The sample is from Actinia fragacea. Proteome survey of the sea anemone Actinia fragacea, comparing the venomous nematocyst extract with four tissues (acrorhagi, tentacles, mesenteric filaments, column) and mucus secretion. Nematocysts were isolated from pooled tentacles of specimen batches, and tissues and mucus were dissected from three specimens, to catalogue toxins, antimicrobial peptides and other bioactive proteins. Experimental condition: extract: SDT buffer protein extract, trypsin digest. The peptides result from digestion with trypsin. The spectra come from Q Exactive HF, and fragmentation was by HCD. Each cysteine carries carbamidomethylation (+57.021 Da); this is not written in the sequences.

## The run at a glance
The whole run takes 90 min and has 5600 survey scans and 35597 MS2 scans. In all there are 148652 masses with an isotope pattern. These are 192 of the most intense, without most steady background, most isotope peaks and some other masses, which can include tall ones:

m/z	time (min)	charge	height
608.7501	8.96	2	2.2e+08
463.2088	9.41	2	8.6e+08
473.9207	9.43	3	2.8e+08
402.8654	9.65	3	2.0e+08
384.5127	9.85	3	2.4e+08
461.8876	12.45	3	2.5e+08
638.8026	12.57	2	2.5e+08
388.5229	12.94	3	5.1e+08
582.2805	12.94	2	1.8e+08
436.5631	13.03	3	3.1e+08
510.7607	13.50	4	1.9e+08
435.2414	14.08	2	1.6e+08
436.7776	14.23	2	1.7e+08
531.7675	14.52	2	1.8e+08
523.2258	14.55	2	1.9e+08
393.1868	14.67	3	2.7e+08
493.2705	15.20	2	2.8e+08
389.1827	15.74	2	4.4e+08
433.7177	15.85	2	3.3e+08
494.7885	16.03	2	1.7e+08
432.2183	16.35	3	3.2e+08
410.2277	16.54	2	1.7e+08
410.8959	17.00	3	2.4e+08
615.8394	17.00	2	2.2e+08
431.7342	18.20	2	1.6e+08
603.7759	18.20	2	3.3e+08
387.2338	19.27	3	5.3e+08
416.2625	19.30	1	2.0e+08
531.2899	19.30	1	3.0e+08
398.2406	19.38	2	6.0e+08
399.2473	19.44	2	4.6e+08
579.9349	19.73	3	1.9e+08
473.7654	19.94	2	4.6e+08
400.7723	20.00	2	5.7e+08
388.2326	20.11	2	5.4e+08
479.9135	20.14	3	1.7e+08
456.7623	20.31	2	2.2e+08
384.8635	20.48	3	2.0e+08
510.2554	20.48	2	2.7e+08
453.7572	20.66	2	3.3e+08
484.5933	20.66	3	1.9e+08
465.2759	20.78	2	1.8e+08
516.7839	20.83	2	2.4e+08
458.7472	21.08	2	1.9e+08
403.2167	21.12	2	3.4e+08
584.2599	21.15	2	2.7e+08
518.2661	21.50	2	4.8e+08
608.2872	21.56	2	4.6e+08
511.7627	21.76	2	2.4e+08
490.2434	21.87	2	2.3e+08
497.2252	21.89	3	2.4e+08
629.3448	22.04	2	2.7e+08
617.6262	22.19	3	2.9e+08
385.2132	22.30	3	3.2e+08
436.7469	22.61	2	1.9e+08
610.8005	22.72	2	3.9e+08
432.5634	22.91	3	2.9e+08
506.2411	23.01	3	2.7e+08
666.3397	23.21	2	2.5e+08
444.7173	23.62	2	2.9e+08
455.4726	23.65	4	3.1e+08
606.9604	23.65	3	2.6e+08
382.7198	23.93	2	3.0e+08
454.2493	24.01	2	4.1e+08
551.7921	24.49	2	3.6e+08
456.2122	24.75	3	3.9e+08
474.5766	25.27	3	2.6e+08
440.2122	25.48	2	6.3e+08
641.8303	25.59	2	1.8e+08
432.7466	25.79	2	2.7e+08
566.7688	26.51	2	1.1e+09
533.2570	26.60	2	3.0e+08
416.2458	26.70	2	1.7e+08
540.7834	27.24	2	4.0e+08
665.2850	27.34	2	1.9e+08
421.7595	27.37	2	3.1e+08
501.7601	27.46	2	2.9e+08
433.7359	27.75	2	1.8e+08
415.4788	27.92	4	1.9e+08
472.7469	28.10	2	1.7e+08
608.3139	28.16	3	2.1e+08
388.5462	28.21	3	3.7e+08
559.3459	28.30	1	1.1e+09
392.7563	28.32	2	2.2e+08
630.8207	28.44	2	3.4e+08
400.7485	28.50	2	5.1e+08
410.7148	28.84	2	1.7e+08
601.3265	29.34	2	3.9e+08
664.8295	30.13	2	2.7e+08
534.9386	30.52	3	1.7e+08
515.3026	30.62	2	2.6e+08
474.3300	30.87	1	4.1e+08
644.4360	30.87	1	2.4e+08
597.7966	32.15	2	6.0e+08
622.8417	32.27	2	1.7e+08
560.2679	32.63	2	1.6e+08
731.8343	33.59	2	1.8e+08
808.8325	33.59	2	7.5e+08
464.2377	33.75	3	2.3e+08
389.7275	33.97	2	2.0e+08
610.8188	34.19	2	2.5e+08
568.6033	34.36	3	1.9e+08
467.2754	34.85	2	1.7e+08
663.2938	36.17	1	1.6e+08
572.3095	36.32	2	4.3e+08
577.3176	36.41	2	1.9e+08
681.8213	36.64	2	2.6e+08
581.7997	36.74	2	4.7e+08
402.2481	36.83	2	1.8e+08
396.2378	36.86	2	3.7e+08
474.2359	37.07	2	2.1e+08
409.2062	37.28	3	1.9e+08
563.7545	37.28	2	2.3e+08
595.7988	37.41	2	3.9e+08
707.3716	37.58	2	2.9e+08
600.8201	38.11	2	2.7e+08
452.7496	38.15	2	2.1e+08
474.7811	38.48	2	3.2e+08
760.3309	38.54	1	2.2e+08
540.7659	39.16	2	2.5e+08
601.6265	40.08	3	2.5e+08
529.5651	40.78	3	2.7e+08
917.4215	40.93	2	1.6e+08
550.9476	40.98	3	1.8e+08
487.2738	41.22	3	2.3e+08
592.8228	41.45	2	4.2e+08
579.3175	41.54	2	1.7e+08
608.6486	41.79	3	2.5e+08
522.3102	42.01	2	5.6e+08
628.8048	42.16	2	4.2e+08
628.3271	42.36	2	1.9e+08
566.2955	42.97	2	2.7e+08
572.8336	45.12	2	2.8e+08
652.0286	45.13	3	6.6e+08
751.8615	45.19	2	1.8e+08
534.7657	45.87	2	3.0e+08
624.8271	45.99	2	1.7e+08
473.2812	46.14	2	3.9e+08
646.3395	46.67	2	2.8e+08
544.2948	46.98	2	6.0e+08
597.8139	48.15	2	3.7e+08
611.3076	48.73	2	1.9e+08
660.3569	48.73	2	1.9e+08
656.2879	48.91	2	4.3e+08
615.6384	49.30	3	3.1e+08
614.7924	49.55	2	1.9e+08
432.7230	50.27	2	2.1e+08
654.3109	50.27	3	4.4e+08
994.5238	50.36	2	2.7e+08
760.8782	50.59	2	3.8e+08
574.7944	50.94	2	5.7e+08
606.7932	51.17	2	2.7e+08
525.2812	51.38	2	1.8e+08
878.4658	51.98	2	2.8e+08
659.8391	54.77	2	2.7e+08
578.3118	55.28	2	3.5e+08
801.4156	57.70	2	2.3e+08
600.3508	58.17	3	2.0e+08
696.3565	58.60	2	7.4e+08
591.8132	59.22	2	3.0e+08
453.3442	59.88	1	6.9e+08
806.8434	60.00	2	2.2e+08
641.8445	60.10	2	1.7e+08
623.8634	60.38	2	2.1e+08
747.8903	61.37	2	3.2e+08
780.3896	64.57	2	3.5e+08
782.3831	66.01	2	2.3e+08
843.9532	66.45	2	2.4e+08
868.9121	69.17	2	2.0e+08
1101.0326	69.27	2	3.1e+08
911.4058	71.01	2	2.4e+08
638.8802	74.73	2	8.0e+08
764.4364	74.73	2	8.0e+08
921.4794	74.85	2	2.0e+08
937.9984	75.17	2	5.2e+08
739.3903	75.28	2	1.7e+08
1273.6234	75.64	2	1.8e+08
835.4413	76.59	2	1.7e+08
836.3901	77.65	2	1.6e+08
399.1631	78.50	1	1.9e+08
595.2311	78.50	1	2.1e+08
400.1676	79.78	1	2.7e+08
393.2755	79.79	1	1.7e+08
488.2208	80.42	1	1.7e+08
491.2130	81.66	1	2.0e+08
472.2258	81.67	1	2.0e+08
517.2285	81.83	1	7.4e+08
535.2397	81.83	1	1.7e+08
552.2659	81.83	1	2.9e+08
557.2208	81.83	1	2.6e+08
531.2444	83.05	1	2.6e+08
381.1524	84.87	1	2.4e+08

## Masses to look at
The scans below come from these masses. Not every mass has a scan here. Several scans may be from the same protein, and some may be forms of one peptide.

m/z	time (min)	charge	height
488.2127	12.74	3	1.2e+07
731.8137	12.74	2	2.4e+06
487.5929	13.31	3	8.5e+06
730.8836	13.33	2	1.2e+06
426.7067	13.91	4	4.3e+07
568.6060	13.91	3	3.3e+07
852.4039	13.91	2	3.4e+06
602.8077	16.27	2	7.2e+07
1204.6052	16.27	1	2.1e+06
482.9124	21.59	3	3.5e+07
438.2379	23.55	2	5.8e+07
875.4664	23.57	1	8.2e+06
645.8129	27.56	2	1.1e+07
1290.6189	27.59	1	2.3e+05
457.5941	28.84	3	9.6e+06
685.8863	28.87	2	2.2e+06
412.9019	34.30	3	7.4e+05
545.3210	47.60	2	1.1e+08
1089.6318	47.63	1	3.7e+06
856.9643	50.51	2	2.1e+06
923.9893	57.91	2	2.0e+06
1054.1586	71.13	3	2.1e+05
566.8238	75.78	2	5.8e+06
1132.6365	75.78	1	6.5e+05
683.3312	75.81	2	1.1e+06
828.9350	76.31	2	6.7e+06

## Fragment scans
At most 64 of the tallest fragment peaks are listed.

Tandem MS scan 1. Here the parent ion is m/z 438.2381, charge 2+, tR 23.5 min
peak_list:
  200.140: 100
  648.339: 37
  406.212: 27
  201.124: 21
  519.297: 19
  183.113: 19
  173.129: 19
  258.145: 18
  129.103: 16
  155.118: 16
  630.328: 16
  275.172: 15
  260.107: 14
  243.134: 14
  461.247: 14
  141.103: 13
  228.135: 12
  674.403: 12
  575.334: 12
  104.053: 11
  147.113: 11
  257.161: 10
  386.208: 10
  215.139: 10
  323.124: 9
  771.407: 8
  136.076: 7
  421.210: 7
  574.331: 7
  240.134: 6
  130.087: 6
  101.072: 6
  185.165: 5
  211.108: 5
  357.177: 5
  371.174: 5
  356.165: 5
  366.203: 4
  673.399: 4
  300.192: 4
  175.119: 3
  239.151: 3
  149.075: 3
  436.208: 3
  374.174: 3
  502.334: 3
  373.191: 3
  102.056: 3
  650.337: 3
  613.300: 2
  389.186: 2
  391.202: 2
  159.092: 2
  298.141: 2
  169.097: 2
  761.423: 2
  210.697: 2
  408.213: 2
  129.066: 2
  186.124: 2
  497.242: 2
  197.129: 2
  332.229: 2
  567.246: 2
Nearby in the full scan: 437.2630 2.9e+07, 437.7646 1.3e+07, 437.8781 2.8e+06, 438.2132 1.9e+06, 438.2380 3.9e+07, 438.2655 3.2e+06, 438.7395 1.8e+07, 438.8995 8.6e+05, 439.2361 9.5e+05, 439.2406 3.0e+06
Matched peaks:
147.11 y1
275.17 y2
406.21 y3
519.30 y4
648.34 y5
761.42 y6
228.14 b2
357.18 b3
129.10 y1-H2O
130.09 y1-NH3
257.16 y2-H2O
258.15 y2-NH3
389.19 y3-NH3
630.33 y5-H2O
211.11 b2-NH3
200.14 a2
215.14 int IE-CO
243.13 int IE
260.11 int MQ
356.17 int EIM-H2O
373.19 int IMQ
374.17 int EIM
101.07 imm. Q
102.06 imm. E
104.05 imm. M
Best candidate: NIEIMQK
Assignment confidence: 0.99

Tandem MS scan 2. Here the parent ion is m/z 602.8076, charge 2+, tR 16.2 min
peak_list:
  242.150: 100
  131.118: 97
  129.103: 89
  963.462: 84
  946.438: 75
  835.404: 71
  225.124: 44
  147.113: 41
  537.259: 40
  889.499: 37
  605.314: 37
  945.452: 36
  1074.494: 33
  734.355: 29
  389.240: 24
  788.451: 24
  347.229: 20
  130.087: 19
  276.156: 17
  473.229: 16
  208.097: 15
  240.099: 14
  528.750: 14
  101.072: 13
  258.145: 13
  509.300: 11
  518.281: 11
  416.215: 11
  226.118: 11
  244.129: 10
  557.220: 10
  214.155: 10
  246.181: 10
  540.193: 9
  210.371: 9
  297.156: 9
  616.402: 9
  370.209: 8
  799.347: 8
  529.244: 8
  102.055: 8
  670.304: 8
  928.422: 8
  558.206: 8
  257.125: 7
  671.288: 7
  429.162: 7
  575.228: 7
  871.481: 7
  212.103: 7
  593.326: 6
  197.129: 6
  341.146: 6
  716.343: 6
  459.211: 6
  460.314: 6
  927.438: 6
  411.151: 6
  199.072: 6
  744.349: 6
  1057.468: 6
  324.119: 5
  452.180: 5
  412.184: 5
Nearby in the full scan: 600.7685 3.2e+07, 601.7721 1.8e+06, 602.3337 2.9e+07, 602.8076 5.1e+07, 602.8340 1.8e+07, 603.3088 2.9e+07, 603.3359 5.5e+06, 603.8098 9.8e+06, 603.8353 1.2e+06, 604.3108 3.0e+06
Matched peaks:
147.11 y1
276.16 y2
389.24 y3
518.28 y4
605.31 y5
734.36 y6
835.40 y7
963.46 y8
242.15 b2
370.21 b3
129.10 y1-H2O
130.09 y1-NH3
258.15 y2-H2O
716.34 y6-H2O
945.45 y8-H2O
946.44 y8-NH3
473.23 y8-H2O++
1074.49 y9-NH3
537.26 y9-H2O++
225.12 b2-NH3
670.30 b6-NH3
799.35 b7-NH3
214.16 a2
257.13 int QQ
459.21 int ESEL
101.07 imm. Q
102.06 imm. E
Best candidate: LQQTESELEK
Assignment confidence: 0.99
Another precursor seems to contribute: ADKTGDGVITVK, 2+, precursor 602.33. Ions: y2 246.18, y3 347.23, b4 416.22, y4 460.31, y6 616.40, b8 744.35, y8 788.45, y9 889.50

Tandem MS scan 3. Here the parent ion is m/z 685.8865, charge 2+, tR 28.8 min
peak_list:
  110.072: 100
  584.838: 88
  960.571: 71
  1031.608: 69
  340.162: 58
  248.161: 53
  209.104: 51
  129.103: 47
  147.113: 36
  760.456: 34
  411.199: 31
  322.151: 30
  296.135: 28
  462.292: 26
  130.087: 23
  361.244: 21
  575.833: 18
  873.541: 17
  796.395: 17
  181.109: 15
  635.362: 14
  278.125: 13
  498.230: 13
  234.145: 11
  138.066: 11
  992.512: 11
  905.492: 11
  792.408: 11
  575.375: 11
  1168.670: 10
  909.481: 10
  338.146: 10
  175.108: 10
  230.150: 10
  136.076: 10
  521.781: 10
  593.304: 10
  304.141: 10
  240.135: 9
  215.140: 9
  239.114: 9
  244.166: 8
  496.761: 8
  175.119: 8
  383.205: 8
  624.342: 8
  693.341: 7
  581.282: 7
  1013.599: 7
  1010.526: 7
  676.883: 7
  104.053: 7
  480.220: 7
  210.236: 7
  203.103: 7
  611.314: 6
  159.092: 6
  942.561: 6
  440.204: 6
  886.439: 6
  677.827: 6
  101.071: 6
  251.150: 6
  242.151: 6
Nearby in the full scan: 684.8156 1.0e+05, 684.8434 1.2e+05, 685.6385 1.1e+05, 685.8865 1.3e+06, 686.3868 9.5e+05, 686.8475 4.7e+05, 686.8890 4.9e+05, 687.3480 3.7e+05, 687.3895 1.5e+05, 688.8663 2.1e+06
Matched peaks:
147.11 y1
248.16 y2
361.24 y3
462.29 y4
575.38 y5
760.46 y7
873.54 y8
960.57 y9
1031.61 y10
1168.67 y11
584.84 y11++
635.36 y12++
203.10 b2
340.16 b3
411.20 b4
498.23 b5
611.31 b6
796.40 b8
909.48 b9
1010.53 b10
129.10 y1-H2O
130.09 y1-NH3
230.15 y2-H2O
942.56 y9-H2O
1013.60 y10-H2O
575.83 y11-H2O++
322.15 b3-H2O
480.22 b5-H2O
593.30 b6-H2O
992.51 b10-H2O
496.76 b10-H2O++
175.11 a2
383.21 a4
676.88 parent-H2O++
181.11 int HA-CO
209.10 int HA
215.14 int LT
239.11 int TH
242.15 int QL
278.13 int HAS-H2O
296.14 int HAS
101.07 imm. Q
110.07 imm. H
Best candidate: TTHASLGQLTLTK
Assignment confidence: 0.99

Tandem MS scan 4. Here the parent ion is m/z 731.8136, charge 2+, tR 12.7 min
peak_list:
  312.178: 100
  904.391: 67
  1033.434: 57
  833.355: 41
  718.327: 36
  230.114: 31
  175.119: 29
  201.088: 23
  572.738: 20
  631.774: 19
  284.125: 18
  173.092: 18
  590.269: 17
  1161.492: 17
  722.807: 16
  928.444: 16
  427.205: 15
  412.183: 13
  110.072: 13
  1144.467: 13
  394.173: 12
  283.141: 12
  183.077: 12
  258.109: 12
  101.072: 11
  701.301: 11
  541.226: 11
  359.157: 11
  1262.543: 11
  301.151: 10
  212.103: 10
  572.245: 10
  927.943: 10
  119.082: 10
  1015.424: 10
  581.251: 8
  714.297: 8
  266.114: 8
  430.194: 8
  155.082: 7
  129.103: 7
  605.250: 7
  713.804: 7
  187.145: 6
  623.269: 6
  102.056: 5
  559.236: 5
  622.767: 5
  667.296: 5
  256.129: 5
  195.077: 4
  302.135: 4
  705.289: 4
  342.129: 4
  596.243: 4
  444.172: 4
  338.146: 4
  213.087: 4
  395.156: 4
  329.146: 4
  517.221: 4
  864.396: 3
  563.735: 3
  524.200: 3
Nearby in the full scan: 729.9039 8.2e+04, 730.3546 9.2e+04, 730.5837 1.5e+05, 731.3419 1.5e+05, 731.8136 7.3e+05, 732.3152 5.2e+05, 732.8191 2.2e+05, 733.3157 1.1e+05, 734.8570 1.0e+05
Matched peaks:
175.12 y1
312.18 y2
427.21 y3
590.27 y4
718.33 y5
833.36 y6
904.39 y7
1033.43 y8
517.22 y8++
1161.49 y9
581.25 y9++
1262.54 y10
631.77 y10++
667.30 y11++
201.09 b2
302.14 b3
430.19 b4
559.24 b5
701.30 y5-NH3
1015.42 y8-H2O
1144.47 y9-NH3
572.25 y9-H2O++
572.74 y9-NH3++
622.77 y10-H2O++
183.08 b2-H2O
284.13 b3-H2O
412.18 b4-H2O
541.23 b5-H2O
102.06 a1
173.09 a2
722.81 parent-H2O++
212.10 int TQ-H2O
230.11 int TQ
258.11 int QE
283.14 int ATQ-H2O
301.15 int ATQ
329.15 int QEA
359.16 int TQE
444.17 int QEAD
101.07 imm. Q
110.07 imm. H
623.27 y10-H2O++ iso1
Best candidate: EATQEADQYDHR
Assignment confidence: 0.99

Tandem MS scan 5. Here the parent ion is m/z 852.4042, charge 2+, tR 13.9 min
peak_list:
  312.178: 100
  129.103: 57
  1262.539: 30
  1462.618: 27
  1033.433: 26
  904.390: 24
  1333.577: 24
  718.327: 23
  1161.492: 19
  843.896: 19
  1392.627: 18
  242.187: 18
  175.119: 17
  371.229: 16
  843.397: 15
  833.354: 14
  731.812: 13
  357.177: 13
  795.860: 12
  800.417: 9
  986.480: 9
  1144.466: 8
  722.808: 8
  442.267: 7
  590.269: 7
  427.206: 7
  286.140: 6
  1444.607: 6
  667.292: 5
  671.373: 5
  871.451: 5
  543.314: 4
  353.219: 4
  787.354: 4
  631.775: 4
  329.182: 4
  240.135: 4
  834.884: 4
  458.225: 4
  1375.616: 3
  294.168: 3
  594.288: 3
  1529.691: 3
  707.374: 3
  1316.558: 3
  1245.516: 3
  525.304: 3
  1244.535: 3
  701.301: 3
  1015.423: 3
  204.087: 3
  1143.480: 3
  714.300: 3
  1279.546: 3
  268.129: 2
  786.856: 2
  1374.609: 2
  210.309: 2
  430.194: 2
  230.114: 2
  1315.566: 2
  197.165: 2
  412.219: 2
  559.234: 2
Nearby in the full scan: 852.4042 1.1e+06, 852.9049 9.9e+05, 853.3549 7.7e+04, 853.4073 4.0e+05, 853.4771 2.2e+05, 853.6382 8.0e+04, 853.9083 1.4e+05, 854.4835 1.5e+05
Against scan 4, this peptide measures about 241.18 Da heavier. Shared peaks include scan 4's y5, y6, y7, y8, y9, y10, y10++ and y11++. Moved by the same mass: scan 4's b2 to 442.27 (b4 here), b3 to 543.31 (b5 here), b4 to 671.37 (b6 here), b5 to 800.42 (b7 here).
Matched peaks:
175.12 y1
312.18 y2
427.21 y3
590.27 y4
718.33 y5
833.35 y6
904.39 y7
1033.43 y8
1161.49 y9
1262.54 y10
631.78 y10++
1333.58 y11
667.29 y11++
1462.62 y12
731.81 y12++
795.86 y13++
242.19 b2
371.23 b3
442.27 b4
543.31 b5
671.37 b6
800.42 b7
871.45 b8
986.48 b9
1392.63 b12
1529.69 b13
294.17 y2-H2O
701.30 y5-NH3
1015.42 y8-H2O
1143.48 y9-H2O
1144.47 y9-NH3
1244.54 y10-H2O
1245.52 y10-NH3
1315.57 y11-H2O
1316.56 y11-NH3
1444.61 y12-H2O
722.81 y12-H2O++
786.86 y13-H2O++
787.35 y13-NH3++
353.22 b3-H2O
525.30 b5-H2O
1374.61 b12-H2O
843.40 parent-H2O++
843.90 parent-NH3++
230.11 int TQ
329.18 int KEA
430.19 int EATQ
1375.62 b12-H2O iso1
Best candidate: LKEATQEADQYDHR
Assignment confidence: 0.99

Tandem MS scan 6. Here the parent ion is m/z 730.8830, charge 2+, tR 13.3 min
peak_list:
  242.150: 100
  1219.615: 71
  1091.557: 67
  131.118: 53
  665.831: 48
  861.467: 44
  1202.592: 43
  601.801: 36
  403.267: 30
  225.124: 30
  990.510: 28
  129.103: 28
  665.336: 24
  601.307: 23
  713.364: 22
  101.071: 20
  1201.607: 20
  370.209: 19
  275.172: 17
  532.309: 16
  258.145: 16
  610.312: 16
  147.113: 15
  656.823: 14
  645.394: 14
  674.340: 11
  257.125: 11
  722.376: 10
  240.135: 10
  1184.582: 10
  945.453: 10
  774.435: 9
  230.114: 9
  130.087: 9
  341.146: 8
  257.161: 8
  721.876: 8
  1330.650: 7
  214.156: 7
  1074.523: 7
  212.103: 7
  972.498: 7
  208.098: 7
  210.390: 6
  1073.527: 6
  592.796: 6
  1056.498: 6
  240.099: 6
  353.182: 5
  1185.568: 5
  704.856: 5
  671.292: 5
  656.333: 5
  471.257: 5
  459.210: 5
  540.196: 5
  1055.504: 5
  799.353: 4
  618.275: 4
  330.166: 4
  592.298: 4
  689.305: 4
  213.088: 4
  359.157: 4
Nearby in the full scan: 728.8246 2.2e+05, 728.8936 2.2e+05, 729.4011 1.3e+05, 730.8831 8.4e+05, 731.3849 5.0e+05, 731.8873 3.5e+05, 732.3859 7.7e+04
Against scan 2, the neutral mass is about 256.15 Da heavier. Recurring here: scan 2's b2, b3 and y1. Shifted by that mass: that scan's y2 to 532.31 (y4 here), y3 to 645.39 (y5 here), y4 to 774.44 (y6 here), y5 to 861.47 (y7 here), y6 to 990.51 (y8 here).
Matched peaks:
147.11 y1
275.17 y2
403.27 y3
532.31 y4
645.39 y5
774.44 y6
861.47 y7
990.51 y8
1091.56 y9
1219.62 y10
610.31 y10++
674.34 y11++
242.15 b2
370.21 b3
471.26 b4
129.10 y1-H2O
130.09 y1-NH3
257.16 y2-H2O
258.15 y2-NH3
972.50 y8-H2O
1074.52 y9-NH3
1201.61 y10-H2O
1202.59 y10-NH3
601.31 y10-H2O++
601.80 y10-NH3++
1330.65 y11-NH3
665.34 y11-H2O++
665.83 y11-NH3++
225.12 b2-NH3
353.18 b3-NH3
799.35 b7-NH3
214.16 a2
721.88 parent-H2O++
722.38 parent-NH3++
212.10 int QT-H2O
230.11 int QT
257.13 int QQ
330.17 int SEL
341.15 int QTE-H2O
359.16 int QTE
459.21 int ESEL
101.07 imm. Q
Best candidate: LQQTESELEKQK
Assignment confidence: 0.99

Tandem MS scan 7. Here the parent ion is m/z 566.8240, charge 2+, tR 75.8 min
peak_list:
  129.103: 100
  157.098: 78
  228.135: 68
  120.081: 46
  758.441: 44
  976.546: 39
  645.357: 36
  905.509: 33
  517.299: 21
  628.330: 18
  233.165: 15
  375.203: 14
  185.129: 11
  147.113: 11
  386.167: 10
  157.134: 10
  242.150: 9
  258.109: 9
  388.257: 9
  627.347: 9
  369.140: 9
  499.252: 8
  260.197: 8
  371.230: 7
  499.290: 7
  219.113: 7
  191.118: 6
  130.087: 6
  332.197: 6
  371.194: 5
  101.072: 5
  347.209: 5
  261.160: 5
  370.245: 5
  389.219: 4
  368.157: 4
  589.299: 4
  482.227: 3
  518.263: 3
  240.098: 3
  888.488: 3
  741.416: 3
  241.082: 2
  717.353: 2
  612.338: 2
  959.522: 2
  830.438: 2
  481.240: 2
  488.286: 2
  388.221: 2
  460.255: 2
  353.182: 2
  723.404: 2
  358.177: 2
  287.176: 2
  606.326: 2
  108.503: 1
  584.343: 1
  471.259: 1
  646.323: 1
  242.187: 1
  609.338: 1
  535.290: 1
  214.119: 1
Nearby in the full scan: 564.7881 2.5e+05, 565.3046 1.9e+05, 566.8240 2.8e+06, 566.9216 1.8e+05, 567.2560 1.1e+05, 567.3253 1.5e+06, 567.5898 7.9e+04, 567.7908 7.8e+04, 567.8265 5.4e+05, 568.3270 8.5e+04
Matched peaks:
147.11 y1
260.20 y2
388.26 y3
517.30 y4
645.36 y5
758.44 y6
905.51 y7
976.55 y8
157.10 b1
228.14 b2
375.20 b3
488.29 b4
130.09 y1-NH3
242.19 y2-H2O
370.25 y3-H2O
371.23 y3-NH3
499.29 y4-H2O
627.35 y5-H2O
628.33 y5-NH3
741.42 y6-NH3
888.49 y7-NH3
959.52 y8-NH3
129.10 a1
347.21 a3
191.12 int AF-CO
219.11 int AF
233.17 int FL-CO
240.10 int QE-H2O
242.15 int LQ
258.11 int QE
261.16 int FL
332.20 int AFL
353.18 int LQE-H2O
368.16 int QEQ-H2O
371.19 int LQE
386.17 int QEQ
389.22 int FLQ
460.26 int AFLQ
499.25 int LQEQ
518.26 int FLQE
101.07 imm. Q
120.08 imm. F
Best candidate: [Carbamyl]-IAFLQEQLK
Assignment confidence: 0.85
Other contenders: other [0.15]

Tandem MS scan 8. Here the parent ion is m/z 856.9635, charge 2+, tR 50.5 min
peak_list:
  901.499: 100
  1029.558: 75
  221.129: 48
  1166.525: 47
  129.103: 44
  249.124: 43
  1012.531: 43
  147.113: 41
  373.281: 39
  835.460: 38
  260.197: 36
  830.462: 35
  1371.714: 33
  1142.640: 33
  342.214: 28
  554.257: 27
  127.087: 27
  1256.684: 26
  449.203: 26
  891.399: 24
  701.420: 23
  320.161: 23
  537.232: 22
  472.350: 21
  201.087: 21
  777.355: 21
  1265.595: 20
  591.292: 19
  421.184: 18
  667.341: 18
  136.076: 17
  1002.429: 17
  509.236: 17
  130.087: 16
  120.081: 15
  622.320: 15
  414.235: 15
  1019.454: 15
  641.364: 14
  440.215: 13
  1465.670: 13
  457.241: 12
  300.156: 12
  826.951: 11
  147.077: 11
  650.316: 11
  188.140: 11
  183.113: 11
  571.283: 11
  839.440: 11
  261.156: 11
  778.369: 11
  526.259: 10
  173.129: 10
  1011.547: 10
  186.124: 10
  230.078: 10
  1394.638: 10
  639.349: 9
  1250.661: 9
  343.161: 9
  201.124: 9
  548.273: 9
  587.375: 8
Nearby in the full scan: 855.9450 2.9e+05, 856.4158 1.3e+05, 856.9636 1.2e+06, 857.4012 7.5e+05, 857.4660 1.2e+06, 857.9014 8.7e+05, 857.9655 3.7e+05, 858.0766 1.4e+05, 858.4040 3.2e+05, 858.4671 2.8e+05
Matched peaks: -
Best candidate: no reliable match
Seems to contain ions of: TFAEVFQNGEGLCNK, 2+, precursor 857.40. Ions: y1 147.11, b2 249.12, y2 261.16, b3 320.16, y3 421.18, b4 449.20, b5 548.27, y5 591.29, y7 777.36, y8 891.40, y9 1019.45, y10 1166.53, y11 1265.60, y12 1394.64, y13 1465.67

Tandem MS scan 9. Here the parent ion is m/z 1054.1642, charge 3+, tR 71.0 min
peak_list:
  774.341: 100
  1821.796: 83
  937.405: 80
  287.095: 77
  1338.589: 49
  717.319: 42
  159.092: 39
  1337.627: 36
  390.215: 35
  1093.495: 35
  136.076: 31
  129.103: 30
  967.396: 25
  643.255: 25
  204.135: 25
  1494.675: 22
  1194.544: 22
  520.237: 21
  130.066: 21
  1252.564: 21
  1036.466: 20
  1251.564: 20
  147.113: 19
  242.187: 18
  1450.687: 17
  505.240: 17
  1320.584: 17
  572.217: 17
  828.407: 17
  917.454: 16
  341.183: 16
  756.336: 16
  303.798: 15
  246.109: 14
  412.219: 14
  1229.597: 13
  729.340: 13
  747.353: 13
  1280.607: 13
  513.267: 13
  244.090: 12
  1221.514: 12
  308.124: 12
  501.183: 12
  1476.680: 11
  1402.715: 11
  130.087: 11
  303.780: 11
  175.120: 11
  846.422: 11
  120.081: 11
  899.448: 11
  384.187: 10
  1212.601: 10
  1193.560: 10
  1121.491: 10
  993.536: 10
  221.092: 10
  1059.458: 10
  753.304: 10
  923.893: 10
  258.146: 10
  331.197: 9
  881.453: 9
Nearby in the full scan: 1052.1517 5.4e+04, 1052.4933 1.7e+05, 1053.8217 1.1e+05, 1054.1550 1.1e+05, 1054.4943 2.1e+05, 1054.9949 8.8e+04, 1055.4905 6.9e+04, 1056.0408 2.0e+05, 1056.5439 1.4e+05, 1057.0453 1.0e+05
Matched peaks:
147.11 y1
204.14 y2
390.22 y3
505.24 y4
717.32 y6
774.34 y7
937.41 y8
1036.47 y9
1093.50 y10
1194.54 y11
1251.56 y12
1338.59 y13
1494.68 y15
246.11 b3
129.10 y1-H2O
130.09 y1-NH3
756.34 y7-H2O
1320.58 y13-H2O
1476.68 y15-H2O
341.18 b4-H2O
221.09 int GY
258.15 int GSI
136.08 imm. Y
159.09 imm. W
1252.56 y12 iso1
Best candidate: TGSIVTSEVAGGPTWGYGVSGTGVYGPDDWGK with an M+3 precursor
Assignment confidence: 0.85
Other contenders: other [0.15]

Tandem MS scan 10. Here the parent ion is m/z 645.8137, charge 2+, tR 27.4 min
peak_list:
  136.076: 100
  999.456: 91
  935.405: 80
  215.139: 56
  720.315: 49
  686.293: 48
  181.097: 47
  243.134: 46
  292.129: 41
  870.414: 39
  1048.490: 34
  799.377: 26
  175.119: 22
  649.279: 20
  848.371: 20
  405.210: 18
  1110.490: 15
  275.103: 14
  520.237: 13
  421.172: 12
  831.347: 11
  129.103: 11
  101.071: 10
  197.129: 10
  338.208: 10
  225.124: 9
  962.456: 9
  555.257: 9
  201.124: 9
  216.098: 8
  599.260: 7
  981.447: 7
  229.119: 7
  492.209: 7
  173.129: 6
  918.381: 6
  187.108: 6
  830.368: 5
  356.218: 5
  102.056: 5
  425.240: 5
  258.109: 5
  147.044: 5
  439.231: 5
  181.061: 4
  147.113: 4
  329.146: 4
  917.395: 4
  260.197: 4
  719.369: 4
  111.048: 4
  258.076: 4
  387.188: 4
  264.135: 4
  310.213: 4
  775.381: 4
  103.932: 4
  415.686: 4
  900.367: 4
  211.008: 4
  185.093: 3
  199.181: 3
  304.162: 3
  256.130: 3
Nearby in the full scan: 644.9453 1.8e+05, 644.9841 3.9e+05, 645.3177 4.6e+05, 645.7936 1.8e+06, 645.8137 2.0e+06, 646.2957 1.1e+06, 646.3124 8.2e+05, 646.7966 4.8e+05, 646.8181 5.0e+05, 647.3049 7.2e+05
Matched peaks:
175.12 y1
304.16 y2
405.21 y3
520.24 y4
649.28 y5
720.32 y6
848.37 y7
935.41 y8
1048.49 y9
243.13 b2
356.22 b3
830.37 y7-H2O
831.35 y7-NH3
415.69 y7-H2O++
917.40 y8-H2O
918.38 y8-NH3
225.12 b2-H2O
338.21 b3-H2O
425.24 b4-H2O
102.06 a1
215.14 a2
173.13 int LS-CO
201.12 int LS
216.10 int SQ
329.15 int QAE
101.07 imm. Q
Best candidate: ELLSQAEDTER
Assignment confidence: 0.99
Another precursor seems to contribute: YQEAISCYTR, 2+, precursor 645.79. Ions: b2 292.13, b3 421.17, y3 439.23, b4 492.21, y4 599.26, y5 686.29, y6 799.38, y7 870.41, y8 999.46

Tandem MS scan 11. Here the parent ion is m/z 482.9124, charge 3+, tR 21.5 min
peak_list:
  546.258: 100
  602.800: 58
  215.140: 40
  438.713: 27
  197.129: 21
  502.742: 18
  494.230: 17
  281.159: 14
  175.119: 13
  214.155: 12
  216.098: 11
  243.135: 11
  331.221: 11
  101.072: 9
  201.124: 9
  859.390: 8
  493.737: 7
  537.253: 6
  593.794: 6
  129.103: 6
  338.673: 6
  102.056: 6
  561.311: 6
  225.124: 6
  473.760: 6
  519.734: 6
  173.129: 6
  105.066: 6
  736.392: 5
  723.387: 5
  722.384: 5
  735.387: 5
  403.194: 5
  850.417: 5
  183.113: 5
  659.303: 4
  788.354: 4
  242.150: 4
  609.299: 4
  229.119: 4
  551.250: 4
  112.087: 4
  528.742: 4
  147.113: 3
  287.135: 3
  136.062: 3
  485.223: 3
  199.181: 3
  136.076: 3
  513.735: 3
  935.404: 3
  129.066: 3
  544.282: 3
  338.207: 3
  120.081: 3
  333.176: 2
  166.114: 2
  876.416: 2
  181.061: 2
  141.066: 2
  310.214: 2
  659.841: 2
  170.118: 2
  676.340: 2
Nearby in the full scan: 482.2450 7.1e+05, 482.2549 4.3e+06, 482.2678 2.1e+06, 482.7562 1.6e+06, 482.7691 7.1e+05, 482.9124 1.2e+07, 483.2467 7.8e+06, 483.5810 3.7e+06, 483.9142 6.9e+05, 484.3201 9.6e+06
Compared with scan 10, the neutral mass is about 156.10 Da heavier. Recurring here: that scan's b2 and y1. Moved by the same mass: scan 10's y3 to 561.31 (y4 here), y4 to 676.34 (y5 here), y6 to 876.42 (y7 here).
Matched peaks:
175.12 y1
331.22 y2
166.11 y2++
561.31 y4
281.16 y4++
676.34 y5
338.67 y5++
403.19 y6++
876.42 y7
438.71 y7++
502.74 y8++
546.26 y9++
602.80 y10++
243.14 b2
544.28 y4-NH3
788.35 y6-NH3
859.39 y7-NH3
493.74 y8-H2O++
494.23 y8-NH3++
537.25 y9-H2O++
593.79 y10-H2O++
225.12 b2-H2O
338.21 b3-H2O
102.06 a1
215.14 a2
173.13 int LS-CO
183.11 int LS-H2O
201.12 int LS
216.10 int SQ
287.14 int SQA
101.07 imm. Q
112.09 imm. R-NH3
Best candidate: ELLSQAEDTERR
Assignment confidence: 0.99

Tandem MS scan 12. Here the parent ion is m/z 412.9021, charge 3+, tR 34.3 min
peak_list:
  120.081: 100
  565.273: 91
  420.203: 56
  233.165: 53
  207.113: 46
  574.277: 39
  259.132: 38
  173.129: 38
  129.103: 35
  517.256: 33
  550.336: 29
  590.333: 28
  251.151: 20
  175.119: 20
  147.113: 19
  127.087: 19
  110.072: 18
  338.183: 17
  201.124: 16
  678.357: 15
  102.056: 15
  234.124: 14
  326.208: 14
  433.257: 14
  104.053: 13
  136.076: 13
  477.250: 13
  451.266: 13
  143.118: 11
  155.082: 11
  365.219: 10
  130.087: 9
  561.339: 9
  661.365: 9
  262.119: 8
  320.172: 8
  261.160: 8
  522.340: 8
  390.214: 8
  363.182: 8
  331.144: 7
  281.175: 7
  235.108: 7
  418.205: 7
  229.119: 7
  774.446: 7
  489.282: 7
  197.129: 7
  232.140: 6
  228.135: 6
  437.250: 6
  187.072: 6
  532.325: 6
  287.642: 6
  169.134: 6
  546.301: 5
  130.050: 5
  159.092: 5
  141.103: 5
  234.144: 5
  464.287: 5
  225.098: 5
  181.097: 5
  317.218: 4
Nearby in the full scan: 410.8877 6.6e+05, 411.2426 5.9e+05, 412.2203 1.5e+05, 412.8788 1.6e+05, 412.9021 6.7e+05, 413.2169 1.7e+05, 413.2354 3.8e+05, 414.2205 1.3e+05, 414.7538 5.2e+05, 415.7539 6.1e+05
Matched peaks:
175.12 y1
232.14 y2
363.18 y3
420.20 y4
517.26 y5
259.13 y5++
574.28 y6
287.64 y6++
251.15 b2
338.18 b3
451.27 b4
550.34 b5
320.17 b3-H2O
433.26 b4-H2O
532.33 b5-H2O
522.34 a5
437.25 int HSLV
104.05 imm. M
110.07 imm. H
Best candidate: LHSLVIGPGMGR
Assignment confidence: 0.99

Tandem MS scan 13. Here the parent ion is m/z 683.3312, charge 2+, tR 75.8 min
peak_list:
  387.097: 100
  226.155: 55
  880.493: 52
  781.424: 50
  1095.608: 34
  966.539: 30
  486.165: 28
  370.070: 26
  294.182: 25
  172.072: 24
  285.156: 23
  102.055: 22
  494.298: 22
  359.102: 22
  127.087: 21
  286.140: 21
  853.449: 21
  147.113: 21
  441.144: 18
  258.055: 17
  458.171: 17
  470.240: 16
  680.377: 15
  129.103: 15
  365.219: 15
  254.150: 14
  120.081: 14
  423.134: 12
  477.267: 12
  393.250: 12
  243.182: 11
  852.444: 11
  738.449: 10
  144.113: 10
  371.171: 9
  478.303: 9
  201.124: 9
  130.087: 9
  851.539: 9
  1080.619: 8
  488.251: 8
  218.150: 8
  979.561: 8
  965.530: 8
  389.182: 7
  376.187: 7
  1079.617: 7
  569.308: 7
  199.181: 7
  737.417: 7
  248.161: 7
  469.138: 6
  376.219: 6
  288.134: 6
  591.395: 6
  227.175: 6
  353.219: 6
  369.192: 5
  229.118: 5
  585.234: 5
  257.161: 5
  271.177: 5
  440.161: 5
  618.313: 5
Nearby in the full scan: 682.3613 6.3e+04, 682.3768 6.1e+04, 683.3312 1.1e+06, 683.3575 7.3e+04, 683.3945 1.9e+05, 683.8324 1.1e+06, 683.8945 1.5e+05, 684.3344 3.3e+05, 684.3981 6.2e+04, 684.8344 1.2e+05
Matched peaks:
147.11 y1
294.18 y2
393.25 y3
494.30 y4
680.38 y5
781.42 y6
880.49 y7
979.56 y8
258.06 b2
387.10 b3
486.17 b4
585.23 b5
129.10 y1-H2O
130.09 y1-NH3
376.22 y3-NH3
477.27 y4-NH3
370.07 b3-NH3
469.14 b4-NH3
359.10 a3
458.17 a4
201.12 int VT
229.12 int EV
288.13 int TW
371.17 int TWT-H2O
389.18 int TWT
488.25 int VTWT
102.06 imm. E
120.08 imm. F
Best candidate: CN[Ammonia-loss]EVVTWTVFK
Assignment confidence: 0.75
Other contenders: other [0.25]

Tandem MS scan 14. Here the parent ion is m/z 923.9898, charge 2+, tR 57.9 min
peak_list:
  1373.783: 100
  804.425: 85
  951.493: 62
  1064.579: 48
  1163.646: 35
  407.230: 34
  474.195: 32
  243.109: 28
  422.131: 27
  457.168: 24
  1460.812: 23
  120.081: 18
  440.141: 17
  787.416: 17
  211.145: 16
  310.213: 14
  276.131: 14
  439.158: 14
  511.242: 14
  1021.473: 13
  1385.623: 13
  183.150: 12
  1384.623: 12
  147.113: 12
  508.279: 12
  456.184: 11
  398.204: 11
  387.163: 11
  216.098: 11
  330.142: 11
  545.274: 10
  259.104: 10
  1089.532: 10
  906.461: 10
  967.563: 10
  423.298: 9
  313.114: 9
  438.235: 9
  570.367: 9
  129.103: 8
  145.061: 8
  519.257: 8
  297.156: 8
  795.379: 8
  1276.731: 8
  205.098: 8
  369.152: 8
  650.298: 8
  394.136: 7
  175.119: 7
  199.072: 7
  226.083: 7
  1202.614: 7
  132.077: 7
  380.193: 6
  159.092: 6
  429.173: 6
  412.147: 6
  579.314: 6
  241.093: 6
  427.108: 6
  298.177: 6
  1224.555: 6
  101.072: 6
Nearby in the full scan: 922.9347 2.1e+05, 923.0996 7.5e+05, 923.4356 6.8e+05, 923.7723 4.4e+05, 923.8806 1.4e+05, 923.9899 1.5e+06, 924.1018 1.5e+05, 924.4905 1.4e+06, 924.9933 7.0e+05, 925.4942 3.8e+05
Matched peaks:
147.11 y1
407.23 y3
508.28 y4
579.31 y5
804.43 y7
951.49 y8
1064.58 y9
1163.65 y10
1276.73 y11
1373.78 y12
1460.81 y13
145.06 b2
259.10 b3
387.16 b4
474.20 b5
129.10 y1-H2O
241.09 b3-H2O
369.15 b4-H2O
456.18 b5-H2O
457.17 b5-NH3
183.15 int PI-CO
211.15 int PI
216.10 int QS
243.11 int NQ
297.16 int PQA
298.18 int SPI
310.21 int PIV
330.14 int SNQ
398.20 int PQAT
423.30 int PIVI
570.37 int PIVIF
101.07 imm. Q
120.08 imm. F
Best candidate: GSNQSPIVIFPQATPYK
Assignment confidence: 0.99

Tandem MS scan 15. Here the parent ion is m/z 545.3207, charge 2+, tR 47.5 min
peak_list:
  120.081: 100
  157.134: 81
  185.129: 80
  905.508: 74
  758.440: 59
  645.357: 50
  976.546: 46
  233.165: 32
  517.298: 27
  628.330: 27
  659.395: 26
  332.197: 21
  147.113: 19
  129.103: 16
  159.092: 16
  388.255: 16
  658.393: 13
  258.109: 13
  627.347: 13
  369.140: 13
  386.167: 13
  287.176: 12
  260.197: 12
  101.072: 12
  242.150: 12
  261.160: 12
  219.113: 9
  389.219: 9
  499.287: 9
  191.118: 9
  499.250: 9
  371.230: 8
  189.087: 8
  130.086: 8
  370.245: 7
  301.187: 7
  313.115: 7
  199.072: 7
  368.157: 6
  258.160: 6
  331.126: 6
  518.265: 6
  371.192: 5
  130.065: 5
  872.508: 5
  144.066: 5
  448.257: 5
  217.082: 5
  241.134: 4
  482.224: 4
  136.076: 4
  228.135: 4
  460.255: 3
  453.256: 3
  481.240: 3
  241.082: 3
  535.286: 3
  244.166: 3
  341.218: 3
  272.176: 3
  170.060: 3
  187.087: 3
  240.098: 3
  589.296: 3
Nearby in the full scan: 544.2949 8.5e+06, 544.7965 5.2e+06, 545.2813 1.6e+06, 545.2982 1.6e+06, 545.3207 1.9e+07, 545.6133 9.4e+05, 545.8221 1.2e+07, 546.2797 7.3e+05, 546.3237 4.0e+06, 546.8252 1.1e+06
Relative to scan 7, this peptide measures about 43.01 Da lighter. Shared peaks include that scan's y1, y2, y3, y4, y5, y6, y7 and y8. Moved by the same mass: scan 7's b2 to 185.13, b3 to 332.20.
Matched peaks:
147.11 y1
260.20 y2
388.26 y3
517.30 y4
645.36 y5
758.44 y6
905.51 y7
453.26 y7++
976.55 y8
185.13 b2
332.20 b3
129.10 y1-H2O
130.09 y1-NH3
370.25 y3-H2O
371.23 y3-NH3
499.29 y4-H2O
627.35 y5-H2O
628.33 y5-NH3
157.13 a2
191.12 int AF-CO
219.11 int AF
233.17 int FL-CO
240.10 int QE-H2O
242.15 int LQ
258.11 int QE
261.16 int FL
368.16 int QEQ-H2O
371.19 int LQE
386.17 int QEQ
389.22 int FLQ
460.26 int AFLQ
499.25 int LQEQ
518.27 int FLQE
101.07 imm. Q
120.08 imm. F
Best candidate: IAFLQEQLK
Assignment confidence: 0.99

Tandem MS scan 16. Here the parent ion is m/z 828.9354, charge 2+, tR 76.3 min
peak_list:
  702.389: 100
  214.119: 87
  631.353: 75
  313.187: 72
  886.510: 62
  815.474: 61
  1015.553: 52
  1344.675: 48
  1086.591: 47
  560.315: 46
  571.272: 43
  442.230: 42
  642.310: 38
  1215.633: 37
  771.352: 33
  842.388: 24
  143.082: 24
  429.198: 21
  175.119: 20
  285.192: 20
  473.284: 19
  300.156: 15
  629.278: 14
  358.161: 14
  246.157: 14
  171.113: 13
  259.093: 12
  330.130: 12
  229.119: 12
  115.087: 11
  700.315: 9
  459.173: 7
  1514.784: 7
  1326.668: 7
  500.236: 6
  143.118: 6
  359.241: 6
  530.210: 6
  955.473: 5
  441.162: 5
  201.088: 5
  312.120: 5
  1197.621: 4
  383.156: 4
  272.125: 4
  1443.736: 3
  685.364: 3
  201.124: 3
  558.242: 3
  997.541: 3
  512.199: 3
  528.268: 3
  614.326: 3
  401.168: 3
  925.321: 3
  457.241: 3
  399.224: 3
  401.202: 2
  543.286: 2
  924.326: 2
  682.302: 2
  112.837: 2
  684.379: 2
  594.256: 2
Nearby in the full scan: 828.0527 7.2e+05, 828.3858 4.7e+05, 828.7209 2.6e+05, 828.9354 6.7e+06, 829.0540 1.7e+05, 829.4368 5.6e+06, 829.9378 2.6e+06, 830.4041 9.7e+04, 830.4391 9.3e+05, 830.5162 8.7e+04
Matched peaks: -
Best candidate: no reliable match

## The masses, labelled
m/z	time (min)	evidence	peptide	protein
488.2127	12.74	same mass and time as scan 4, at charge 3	EATQEADQYDHR	Tropomyosin-2-like (A0A6P8I3W1)
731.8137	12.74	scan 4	EATQEADQYDHR	Tropomyosin-2-like (A0A6P8I3W1)
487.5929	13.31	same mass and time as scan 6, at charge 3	LQQTESELEKQK	Tropomyosin-2-like (A0A6P8I3W1)
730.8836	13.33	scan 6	LQQTESELEKQK	Tropomyosin-2-like (A0A6P8I3W1)
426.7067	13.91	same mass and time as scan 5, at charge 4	LKEATQEADQYDHR	Tropomyosin-2-like (A0A6P8I3W1)
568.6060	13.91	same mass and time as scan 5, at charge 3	LKEATQEADQYDHR	Tropomyosin-2-like (A0A6P8I3W1)
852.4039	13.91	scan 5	LKEATQEADQYDHR	Tropomyosin-2-like (A0A6P8I3W1)
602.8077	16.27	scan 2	LQQTESELEK	Tropomyosin-2-like (A0A6P8I3W1)
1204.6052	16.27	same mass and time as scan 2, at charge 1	LQQTESELEK	Tropomyosin-2-like (A0A6P8I3W1)
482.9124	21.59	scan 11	ELLSQAEDTERR	Tropomyosin-2-like (A0A6P8I3W1)
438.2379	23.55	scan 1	NIEIMQK	Tropomyosin-2-like (A0A6P8I3W1)
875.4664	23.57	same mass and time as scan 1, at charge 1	NIEIMQK	Tropomyosin-2-like (A0A6P8I3W1)
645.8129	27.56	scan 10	ELLSQAEDTER	Tropomyosin-2-like (A0A6P8I3W1)
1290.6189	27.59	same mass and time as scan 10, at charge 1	ELLSQAEDTER	Tropomyosin-2-like (A0A6P8I3W1)
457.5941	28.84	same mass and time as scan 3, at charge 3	TTHASLGQLTLTK	Carbonic anhydrase (A0A6P8HPC0)
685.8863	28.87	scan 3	TTHASLGQLTLTK	Carbonic anhydrase (A0A6P8HPC0)
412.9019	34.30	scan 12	LHSLVIGPGMGR	ATP-dependent (S)-NAD(P)H-hydrate dehydratase (A0A6P8ISN3)
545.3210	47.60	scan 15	IAFLQEQLK	Tropomyosin-2-like (A0A6P8I3W1)
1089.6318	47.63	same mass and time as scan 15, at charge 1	IAFLQEQLK	Tropomyosin-2-like (A0A6P8I3W1)
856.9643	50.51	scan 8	not assigned	-
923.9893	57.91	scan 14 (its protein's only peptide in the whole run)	GSNQSPIVIFPQATPYK	Carbonic anhydrase 2-like (A0A6P8IYA8) (rests on one peptide)
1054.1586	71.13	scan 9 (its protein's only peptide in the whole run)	TGSIVTSEVAGGPTWGYGVSGTGVYGPDDWGK with an M+3 precursor	Carbonic anhydrase 2-like (A0A6P8IYA8) (rests on one peptide)
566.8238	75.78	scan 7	[Carbamyl]-IAFLQEQLK	Tropomyosin-2-like (A0A6P8I3W1)
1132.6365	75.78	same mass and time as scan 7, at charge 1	[Carbamyl]-IAFLQEQLK	Tropomyosin-2-like (A0A6P8I3W1)
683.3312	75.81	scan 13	CN[Ammonia-loss]EVVTWTVFK (uncertain)	Carbonic anhydrase (A0A6P8HPC0), if the peptide is right
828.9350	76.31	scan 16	not assigned	-

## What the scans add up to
- Scans 1, 2, 4, 5, 6, 7, 10, 11 and 15: 8 peptides of Tropomyosin-2-like (LOC116295717, A0A6P8I3W1, Actinia tenebrosa). These scans cover residues 114-146 and 191-211 of its 252 residues.
- Scans 9 and 14: 2 peptides of Carbonic anhydrase 2-like (LOC116306267, A0A6P8IYA8, Actinia tenebrosa). These scans cover residues 62-93 and 100-116 of its 348 residues.